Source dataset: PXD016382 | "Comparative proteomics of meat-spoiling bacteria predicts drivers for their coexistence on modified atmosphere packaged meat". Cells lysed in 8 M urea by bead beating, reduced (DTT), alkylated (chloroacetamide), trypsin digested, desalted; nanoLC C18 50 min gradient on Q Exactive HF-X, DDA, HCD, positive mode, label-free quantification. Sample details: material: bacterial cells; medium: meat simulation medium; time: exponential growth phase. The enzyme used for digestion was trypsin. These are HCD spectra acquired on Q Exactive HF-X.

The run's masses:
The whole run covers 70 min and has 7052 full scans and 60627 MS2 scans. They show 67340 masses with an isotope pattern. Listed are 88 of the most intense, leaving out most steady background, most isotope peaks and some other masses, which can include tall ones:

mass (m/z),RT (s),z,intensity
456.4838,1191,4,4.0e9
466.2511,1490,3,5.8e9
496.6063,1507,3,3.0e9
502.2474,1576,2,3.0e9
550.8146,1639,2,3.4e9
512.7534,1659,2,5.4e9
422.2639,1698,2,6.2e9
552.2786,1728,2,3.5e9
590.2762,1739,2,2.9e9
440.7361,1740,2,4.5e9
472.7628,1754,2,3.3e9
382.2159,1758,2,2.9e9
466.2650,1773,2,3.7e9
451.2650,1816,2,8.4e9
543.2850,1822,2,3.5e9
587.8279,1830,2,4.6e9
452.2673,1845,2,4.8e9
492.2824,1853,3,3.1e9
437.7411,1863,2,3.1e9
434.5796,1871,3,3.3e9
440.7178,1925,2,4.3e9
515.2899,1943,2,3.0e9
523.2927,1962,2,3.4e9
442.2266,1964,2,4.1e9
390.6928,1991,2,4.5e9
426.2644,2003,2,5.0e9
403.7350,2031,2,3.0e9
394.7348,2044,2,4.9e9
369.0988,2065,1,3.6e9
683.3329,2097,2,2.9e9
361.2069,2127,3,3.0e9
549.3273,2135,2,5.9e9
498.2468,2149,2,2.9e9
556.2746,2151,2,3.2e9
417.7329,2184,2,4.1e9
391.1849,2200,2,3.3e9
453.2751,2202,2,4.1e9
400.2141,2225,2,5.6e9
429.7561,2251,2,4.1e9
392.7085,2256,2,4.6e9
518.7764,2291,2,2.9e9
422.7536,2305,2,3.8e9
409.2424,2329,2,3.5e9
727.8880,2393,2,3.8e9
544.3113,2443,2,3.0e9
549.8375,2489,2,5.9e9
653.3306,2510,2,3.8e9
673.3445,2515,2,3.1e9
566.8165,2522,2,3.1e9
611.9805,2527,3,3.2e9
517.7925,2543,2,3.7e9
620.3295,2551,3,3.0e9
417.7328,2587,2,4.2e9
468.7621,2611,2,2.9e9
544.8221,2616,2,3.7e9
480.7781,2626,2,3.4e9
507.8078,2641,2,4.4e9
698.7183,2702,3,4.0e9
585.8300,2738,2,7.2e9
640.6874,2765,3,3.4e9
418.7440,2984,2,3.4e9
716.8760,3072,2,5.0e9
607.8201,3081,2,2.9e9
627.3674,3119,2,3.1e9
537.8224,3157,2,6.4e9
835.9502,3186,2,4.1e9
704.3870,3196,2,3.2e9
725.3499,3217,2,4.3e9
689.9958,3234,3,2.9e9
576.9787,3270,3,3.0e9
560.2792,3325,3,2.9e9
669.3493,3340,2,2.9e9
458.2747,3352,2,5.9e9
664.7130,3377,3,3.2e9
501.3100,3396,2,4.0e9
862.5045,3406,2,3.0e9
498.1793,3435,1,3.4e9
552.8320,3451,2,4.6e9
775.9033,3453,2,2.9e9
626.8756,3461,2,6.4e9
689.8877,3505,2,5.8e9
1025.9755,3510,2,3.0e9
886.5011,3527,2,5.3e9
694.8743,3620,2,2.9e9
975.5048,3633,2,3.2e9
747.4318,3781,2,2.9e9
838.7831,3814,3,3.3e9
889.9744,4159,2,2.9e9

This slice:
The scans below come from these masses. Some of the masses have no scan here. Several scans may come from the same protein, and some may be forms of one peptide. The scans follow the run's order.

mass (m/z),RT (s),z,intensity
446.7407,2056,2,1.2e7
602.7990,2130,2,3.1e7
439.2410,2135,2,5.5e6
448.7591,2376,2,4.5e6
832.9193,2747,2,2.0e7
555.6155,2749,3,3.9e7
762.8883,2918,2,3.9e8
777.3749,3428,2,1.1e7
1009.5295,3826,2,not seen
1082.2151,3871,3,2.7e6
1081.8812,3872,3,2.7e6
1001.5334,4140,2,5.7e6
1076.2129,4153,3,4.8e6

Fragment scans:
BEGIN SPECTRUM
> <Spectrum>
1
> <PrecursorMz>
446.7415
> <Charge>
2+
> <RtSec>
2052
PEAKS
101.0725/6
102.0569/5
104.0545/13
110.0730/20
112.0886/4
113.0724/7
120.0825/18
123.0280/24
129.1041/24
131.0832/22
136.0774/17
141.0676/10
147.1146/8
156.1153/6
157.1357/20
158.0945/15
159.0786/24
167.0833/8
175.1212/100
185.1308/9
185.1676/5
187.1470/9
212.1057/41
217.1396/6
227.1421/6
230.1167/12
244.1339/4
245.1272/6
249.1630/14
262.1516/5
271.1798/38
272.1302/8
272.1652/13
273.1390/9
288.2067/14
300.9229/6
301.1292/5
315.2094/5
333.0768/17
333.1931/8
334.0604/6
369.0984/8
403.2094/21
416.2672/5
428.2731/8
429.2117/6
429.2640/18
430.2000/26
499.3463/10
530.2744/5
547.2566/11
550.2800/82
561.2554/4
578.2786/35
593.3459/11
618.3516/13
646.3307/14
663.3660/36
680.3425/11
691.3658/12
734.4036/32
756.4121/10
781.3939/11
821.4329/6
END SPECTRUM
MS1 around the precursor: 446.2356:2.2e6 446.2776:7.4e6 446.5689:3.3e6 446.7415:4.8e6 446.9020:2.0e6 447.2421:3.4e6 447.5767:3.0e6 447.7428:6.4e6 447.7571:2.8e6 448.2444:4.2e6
Shortlist: {"ASALFNNR": 0.99}
Protein: Oleate hydratase (C122C_0395, A0ABM9V284)
Assigned peaks: 112.0886 R-NH3 immonium, 120.0825 F immonium, 131.0832 a2, 141.0676 b2-H2O, 157.1357 int AL-CO, 158.0945 y1-NH3, 159.0786 b2, 175.1212 y1, 185.1308 int AL, 212.1057 b3-H2O, 230.1167 b3, 272.1652 int SAL, 403.2094 y3, 550.2800 y4, 663.3660 y5, 734.4036 y6, 821.4329 y7

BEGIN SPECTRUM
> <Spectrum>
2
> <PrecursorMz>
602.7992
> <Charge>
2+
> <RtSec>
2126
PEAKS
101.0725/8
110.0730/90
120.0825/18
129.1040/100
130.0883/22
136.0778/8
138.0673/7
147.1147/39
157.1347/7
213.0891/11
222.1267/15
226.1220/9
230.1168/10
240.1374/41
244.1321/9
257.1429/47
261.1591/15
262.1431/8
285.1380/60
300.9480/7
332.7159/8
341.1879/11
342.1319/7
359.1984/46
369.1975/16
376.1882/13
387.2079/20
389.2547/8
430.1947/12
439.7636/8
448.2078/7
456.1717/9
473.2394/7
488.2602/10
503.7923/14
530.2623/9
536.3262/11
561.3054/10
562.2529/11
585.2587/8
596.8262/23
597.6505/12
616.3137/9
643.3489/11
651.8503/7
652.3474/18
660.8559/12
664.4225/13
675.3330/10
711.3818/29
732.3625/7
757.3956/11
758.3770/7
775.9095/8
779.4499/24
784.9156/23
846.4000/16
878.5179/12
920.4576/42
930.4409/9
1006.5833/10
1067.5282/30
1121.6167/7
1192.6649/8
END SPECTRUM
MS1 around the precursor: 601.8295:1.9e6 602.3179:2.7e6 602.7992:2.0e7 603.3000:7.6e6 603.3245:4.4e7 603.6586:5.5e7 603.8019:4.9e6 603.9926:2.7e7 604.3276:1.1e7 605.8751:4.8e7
Shortlist: {"HFYNLGNPDK": 0.99}
Protein: Oleate hydratase (C122C_0395, A0ABM9V284)
Assigned peaks: 110.0730 H immonium, 120.0825 F immonium, 129.1040 y1-H2O, 130.0883 y1-NH3, 136.0778 Y immonium, 147.1147 y1, 213.0891 int PD, 244.1321 y2-H2O, 257.1429 a2, 262.1431 y2, 285.1380 b2, 341.1879 y3-H2O, 359.1984 y3, 430.1947 b3-H2O, 448.2078 b3, 473.2394 y4, 530.2623 y5, 562.2529 b4, 643.3489 y6, 675.3330 b5, 732.3625 b6, 757.3956 y7, 846.4000 b7, 920.4576 y8, 1067.5282 y9

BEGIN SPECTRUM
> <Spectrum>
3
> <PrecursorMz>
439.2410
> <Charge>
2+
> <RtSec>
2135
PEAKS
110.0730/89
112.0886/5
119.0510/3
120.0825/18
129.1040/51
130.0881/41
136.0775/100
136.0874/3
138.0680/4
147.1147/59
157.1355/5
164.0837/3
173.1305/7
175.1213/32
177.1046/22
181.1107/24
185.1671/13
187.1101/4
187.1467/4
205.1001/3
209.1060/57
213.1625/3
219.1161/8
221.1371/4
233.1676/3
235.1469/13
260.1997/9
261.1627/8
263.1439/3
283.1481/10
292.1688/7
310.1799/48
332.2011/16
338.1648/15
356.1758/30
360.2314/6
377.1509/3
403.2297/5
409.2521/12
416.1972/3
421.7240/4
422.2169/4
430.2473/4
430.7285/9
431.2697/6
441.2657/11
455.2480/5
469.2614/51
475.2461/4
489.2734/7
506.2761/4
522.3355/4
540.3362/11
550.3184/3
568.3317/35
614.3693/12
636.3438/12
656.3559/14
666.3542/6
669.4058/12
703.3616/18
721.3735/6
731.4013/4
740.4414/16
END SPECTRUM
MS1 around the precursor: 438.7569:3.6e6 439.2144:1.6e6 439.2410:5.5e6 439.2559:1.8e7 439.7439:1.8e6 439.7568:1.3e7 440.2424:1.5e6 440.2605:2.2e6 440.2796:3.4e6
Shortlist: unidentified

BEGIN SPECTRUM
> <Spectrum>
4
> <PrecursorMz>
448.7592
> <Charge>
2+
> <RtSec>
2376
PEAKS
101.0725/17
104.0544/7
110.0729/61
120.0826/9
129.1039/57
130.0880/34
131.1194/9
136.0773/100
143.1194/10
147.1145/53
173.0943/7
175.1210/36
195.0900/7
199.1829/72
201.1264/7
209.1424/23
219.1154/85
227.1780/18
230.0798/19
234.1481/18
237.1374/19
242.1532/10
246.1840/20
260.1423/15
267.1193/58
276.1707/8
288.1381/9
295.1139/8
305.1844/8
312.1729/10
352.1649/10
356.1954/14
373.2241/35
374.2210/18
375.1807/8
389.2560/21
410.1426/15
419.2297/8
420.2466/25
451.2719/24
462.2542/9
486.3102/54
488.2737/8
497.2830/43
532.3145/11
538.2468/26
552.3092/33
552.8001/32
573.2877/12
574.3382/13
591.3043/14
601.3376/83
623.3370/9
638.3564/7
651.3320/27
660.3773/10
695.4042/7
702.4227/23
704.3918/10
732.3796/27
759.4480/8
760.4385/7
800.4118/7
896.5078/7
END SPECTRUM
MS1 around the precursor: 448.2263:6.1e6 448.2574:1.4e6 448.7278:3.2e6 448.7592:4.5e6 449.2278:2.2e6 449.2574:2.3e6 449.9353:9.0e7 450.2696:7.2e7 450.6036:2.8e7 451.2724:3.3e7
Shortlist: {"GHGILNASK": 0.99}
Protein: Oleate hydratase (C122C_0395, A0ABM9V284)
Assigned peaks: 110.0729 H immonium, 129.1039 y1-H2O, 130.0880 y1-NH3, 147.1145 y1, 195.0900 b2, 234.1481 y2, 305.1844 y3, 419.2297 y4, 420.2466 y8^2, 532.3145 y5, 702.4227 y7, 896.5078 prec

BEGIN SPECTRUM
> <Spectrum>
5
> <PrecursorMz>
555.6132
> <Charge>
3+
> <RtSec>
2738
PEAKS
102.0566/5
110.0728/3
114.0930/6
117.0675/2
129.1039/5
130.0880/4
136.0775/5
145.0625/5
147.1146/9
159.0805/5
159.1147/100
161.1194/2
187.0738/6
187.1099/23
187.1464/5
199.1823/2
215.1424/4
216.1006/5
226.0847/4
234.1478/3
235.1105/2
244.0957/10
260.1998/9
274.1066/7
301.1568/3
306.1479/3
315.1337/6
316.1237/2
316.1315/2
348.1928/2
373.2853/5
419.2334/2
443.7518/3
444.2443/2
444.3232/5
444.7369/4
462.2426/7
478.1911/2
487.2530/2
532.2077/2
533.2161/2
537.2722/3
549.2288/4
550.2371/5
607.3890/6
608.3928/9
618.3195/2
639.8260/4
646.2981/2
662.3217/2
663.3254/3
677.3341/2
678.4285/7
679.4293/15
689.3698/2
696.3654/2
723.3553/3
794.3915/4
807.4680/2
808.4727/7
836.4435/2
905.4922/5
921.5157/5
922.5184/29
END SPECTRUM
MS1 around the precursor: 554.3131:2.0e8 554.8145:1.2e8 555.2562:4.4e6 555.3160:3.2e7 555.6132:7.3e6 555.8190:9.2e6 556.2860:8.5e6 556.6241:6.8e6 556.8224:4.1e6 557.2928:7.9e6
Shortlist: {"SGEIAAYHFAGVPMSK": 0.99}
Protein: Oleate hydratase (C122C_0395, A0ABM9V284)
Assigned peaks: 102.0566 E immonium, 110.0728 H immonium, 117.0675 a2, 129.1039 y1-H2O, 130.0880 y1-NH3, 136.0775 Y immonium, 145.0625 b2, 147.1146 y1, 234.1478 y2, 274.1066 b3, 301.1568 y6-NH3^2, 462.2426 y4, 487.2530 y9^2, 639.8260 y12^2, 689.3698 y7, 696.3654 y13^2, 836.4435 y8
Probable co-eluting peptide: SVNEAYAILK, 2+, precursor 554.31. Ions: 187.1099 b2, 260.1998 y2, 373.2853 y3, 444.3232 y4, 607.3890 y5, 678.4285 y6, 807.4680 y7, 921.5157 y8

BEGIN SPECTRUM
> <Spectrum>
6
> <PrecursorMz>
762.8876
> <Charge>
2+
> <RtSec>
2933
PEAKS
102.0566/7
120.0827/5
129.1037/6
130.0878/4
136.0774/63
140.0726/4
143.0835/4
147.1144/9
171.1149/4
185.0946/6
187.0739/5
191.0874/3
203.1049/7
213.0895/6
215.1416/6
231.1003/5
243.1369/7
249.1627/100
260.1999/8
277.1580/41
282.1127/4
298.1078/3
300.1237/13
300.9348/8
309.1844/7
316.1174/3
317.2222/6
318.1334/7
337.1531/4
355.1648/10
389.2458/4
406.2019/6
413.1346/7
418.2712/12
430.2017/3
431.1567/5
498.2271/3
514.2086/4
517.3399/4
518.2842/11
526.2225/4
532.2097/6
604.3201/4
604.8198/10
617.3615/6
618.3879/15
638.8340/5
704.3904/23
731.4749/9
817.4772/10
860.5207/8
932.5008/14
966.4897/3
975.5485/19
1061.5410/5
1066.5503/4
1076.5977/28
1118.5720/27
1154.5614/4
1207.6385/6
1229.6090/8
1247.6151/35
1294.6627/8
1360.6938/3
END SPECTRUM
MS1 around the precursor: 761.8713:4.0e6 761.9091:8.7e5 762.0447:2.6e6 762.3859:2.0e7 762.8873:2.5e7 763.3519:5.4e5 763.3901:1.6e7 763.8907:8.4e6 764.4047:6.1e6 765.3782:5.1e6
Shortlist: {"ETSMTDEITVTGLK": 0.99}
Protein: Oleate hydratase (C122C_0395, A0ABM9V284)
Assigned peaks: 102.0566 a1, 129.1037 y1-H2O, 130.0878 y1-NH3, 147.1144 y1, 203.1049 a2, 213.0895 b2-H2O, 231.1003 b2, 260.1999 y2, 300.1237 b3-H2O, 317.2222 y3, 318.1334 b3, 418.2712 y4, 517.3399 y5, 532.2097 b5-H2O, 604.3201 y11^2, 618.3879 y6, 638.8340 y12-H2O^2, 731.4749 y7, 860.5207 y8, 975.5485 y9, 1076.5977 y10, 1207.6385 y11, 1294.6627 y12
Probable co-eluting peptide: YLEGEDISVEELK, 2+, precursor 762.39. Ions: 277.1580 b2, 389.2458 y3, 406.2019 b3, 518.2842 y4, 617.3615 y5, 704.3904 y6, 817.4772 y7, 932.5008 y8, 1118.5720 y10, 1247.6151 y11, 1360.6938 y12

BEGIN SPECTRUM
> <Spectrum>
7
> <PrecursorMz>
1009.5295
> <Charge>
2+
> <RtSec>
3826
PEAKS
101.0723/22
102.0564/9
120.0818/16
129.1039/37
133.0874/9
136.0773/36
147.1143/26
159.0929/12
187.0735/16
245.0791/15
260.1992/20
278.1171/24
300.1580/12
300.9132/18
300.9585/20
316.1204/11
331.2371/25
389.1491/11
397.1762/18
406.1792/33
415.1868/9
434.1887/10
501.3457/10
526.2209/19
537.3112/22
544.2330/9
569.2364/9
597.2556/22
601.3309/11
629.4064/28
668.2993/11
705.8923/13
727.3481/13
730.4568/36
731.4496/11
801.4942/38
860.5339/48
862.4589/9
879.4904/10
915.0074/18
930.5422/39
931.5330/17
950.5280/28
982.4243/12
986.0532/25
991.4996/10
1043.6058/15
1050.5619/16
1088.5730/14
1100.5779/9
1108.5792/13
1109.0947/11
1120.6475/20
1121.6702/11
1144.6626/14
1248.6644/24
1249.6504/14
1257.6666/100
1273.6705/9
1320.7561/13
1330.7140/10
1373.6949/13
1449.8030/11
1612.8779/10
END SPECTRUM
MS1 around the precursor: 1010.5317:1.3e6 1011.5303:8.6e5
Shortlist: {"YNQYESIM[+15.9949]LPLINYLK": 0.99}
Protein: Oleate hydratase (C122C_0395, A0ABM9V284)
Assigned peaks: 101.0723 Q immonium, 102.0564 E immonium, 129.1039 y1-H2O, 136.0773 Y immonium, 147.1143 y1, 260.1992 y2, 278.1171 b2, 389.1491 b3-NH3, 406.1792 b3, 537.3112 y4, 569.2364 b4, 860.5339 y7, 862.4589 y14-NH3^2, 1120.6475 y9, 1320.7561 y11, 1449.8030 y12, 1612.8779 y13

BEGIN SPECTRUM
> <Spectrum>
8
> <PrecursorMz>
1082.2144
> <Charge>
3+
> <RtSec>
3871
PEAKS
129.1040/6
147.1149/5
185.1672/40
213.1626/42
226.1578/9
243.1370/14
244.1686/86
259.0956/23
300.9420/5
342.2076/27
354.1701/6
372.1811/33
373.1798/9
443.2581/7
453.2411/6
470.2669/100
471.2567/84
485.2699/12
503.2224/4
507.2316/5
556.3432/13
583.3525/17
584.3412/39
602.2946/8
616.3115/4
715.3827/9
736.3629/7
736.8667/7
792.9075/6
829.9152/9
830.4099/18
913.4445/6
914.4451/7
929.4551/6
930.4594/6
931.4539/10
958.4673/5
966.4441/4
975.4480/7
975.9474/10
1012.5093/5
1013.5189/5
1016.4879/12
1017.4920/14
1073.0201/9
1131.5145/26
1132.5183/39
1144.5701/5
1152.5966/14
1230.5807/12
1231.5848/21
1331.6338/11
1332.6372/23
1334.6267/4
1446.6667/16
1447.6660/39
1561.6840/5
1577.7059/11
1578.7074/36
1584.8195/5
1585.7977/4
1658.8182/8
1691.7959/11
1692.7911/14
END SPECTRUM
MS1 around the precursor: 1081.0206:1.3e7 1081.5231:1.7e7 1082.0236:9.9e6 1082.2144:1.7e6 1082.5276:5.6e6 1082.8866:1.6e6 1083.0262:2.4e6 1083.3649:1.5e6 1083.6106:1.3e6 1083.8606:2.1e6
Shortlist: {"DRESEILDSVVNNIPVYM[+15.9949]PYASALFNNR selected as M+2": 0.60}
Protein: Oleate hydratase (C122C_0395, A0ABM9V284), if the peptide is right
Assigned peaks: 736.3629 b13^2, 736.8667 b13^2 13C, 792.9075 b14^2, 829.9152 y14^2, 830.4099 y14^2 13C, 930.4594 a8, 958.4673 b8, 1144.5701 b10, 1152.5966 y10, 1584.8195 b14, 1658.8182 y14

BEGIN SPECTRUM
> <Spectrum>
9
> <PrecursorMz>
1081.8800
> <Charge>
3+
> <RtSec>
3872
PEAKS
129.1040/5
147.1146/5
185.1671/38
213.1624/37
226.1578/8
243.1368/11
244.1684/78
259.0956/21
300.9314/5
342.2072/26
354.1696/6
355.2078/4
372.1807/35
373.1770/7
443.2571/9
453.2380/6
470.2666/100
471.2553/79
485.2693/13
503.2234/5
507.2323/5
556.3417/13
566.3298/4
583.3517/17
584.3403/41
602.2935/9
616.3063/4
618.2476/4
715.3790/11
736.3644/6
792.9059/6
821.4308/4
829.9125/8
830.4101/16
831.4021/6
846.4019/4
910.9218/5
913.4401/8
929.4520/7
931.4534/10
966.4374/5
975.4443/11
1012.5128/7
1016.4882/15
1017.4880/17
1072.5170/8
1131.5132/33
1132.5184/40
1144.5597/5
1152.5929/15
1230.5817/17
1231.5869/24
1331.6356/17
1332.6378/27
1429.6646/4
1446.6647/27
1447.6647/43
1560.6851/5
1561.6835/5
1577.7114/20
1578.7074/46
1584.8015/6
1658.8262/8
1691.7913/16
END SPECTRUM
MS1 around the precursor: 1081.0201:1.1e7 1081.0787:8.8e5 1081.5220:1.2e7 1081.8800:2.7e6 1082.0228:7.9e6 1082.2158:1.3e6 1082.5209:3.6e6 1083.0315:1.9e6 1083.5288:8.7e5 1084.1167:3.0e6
Shortlist: {"DRESEILDSVVNNIPVYM[+15.9949]PYASALFNNR selected as M+1": 0.60}
Protein: Oleate hydratase (C122C_0395, A0ABM9V284), if the peptide is right
Assigned peaks: 736.3644 b13^2, 792.9059 b14^2, 821.4308 y7, 829.9125 y14^2, 830.4101 y14^2 13C, 1144.5597 b10, 1152.5929 y10, 1584.8015 b14, 1658.8262 y14

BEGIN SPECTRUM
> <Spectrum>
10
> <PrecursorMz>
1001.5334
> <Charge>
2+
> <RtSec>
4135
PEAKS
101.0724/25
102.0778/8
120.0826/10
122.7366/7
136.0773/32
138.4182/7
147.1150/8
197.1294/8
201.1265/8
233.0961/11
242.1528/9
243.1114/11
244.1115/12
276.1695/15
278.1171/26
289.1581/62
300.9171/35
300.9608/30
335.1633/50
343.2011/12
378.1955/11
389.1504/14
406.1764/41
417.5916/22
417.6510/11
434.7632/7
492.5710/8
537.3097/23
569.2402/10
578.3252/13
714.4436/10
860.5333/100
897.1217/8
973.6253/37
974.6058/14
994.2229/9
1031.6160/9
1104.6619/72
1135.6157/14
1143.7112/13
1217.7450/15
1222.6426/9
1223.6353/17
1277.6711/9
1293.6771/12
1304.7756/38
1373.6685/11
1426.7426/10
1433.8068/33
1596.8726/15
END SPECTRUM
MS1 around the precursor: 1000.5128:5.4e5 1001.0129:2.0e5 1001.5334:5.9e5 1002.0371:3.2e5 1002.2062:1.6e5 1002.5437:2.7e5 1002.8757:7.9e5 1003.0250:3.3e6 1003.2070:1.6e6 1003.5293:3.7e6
Relative to scan 7, this peptide measures about 15.99 Da lighter. The peaks in common include scan 7's b2, b3, b4, y1, y4 and y7. Shifted by that mass: that scan's y9 to 1104.6619, y11 to 1304.7756, y12 to 1433.8068, y13 to 1596.8726.
Shortlist: {"YNQYESIMLPLINYLK": 0.99}
Protein: Oleate hydratase (C122C_0395, A0ABM9V284)
Assigned peaks: 101.0724 Q immonium, 136.0773 Y immonium, 147.1150 y1, 201.1265 int SI, 243.1114 int NQ, 278.1171 b2, 389.1504 b3-NH3, 406.1764 b3, 537.3097 y4, 569.2402 b4, 860.5333 y7, 973.6253 y8, 1104.6619 y9, 1217.7450 y10, 1304.7756 y11, 1433.8068 y12, 1596.8726 y13

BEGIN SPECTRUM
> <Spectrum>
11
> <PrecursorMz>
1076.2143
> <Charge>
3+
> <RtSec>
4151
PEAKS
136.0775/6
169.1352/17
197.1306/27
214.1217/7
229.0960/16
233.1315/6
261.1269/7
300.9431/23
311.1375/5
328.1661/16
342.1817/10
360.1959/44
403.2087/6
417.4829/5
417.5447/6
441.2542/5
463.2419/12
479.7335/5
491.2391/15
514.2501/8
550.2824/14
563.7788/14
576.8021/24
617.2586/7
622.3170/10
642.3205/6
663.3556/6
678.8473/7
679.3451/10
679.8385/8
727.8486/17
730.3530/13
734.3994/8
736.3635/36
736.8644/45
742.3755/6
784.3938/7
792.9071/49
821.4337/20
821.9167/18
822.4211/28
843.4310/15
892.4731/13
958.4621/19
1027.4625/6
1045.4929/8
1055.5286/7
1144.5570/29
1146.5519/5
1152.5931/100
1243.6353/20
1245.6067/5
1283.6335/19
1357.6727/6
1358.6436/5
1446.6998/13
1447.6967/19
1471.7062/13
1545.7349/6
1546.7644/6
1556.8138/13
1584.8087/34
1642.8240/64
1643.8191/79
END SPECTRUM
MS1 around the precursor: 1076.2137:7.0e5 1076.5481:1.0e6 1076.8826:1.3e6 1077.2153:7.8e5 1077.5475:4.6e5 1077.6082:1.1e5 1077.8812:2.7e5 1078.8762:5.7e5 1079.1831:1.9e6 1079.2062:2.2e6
Compared with scan 1, this peptide measures about 2334.15 Da heavier. The peaks in common include scan 1's y3, y4, y6 and y7.
Shortlist: {"DRESEILDSVVNNIPVYMPYASALFNNR": 0.99}
Protein: Oleate hydratase (C122C_0395, A0ABM9V284)
Assigned peaks: 136.0775 Y immonium, 169.1352 int PV-CO, 197.1306 int PV, 214.1217 int VN, 229.0960 int NN, 233.1315 int PY-CO, 261.1269 int PY, 328.1661 int VNN, 342.1817 int NNI, 360.1959 int PVY, 403.2087 y3, 441.2542 int VNNI, 479.7335 b8^2, 491.2391 int PVYM, 514.2501 b9-H2O^2, 550.2824 y4, 563.7788 b10-H2O^2, 576.8021 y10^2, 617.2586 b5, 622.3170 b11^2, 642.3205 y11^2, 679.3451 b12^2, 727.8486 b13-NH3^2, 730.3530 b6, 734.3994 y6, 736.3635 b13^2, 736.8644 b13^2 13C, 784.3938 b14-NH3^2, 792.9071 b14^2, 821.4337 y7, 821.9167 y14^2, 822.4211 y14^2 13C, 843.4310 b7, 892.4731 y8, 958.4621 b8, 1045.4929 b9, 1055.5286 y9, 1144.5570 b10, 1152.5931 y10, 1243.6353 b11, 1283.6335 y11, 1357.6727 b12, 1446.6998 y12, 1447.6967 y12 13C, 1471.7062 b13, 1556.8138 a14, 1584.8087 b14, 1642.8240 y14, 1643.8191 y14 13C

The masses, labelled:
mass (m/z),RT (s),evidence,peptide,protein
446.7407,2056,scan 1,ASALFNNR,Oleate hydratase (A0ABM9V284)
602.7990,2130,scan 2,HFYNLGNPDK,Oleate hydratase (A0ABM9V284)
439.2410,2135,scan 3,unlabelled,-
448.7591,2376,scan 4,GHGILNASK,Oleate hydratase (A0ABM9V284)
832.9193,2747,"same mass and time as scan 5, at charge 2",SGEIAAYHFAGVPMSK,Oleate hydratase (A0ABM9V284)
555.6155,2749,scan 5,SGEIAAYHFAGVPMSK,Oleate hydratase (A0ABM9V284)
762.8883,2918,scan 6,ETSMTDEITVTGLK,Oleate hydratase (A0ABM9V284)
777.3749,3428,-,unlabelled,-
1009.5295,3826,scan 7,YNQYESIM[+15.9949]LPLINYLK,Oleate hydratase (A0ABM9V284)
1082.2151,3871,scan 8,DRESEILDSVVNNIPVYM[+15.9949]PYASALFNNR selected as M+2 (uncertain),"Oleate hydratase (A0ABM9V284), if the peptide is right"
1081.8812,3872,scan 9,DRESEILDSVVNNIPVYM[+15.9949]PYASALFNNR selected as M+1 (uncertain),"Oleate hydratase (A0ABM9V284), if the peptide is right"
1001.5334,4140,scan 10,YNQYESIMLPLINYLK,Oleate hydratase (A0ABM9V284)
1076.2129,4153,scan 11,DRESEILDSVVNNIPVYMPYASALFNNR,Oleate hydratase (A0ABM9V284)

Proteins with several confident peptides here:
- Scans 1, 2, 4, 5, 6, 7, 10 and 11: 7 peptides of Oleate hydratase (C122C_0395, A0ABM9V284). These scans cover residues 125-133, 222-237, 256-269, 328-337, 460-487 and 526-541 of its 564 residues. Scans 8 and 9 may belong here too.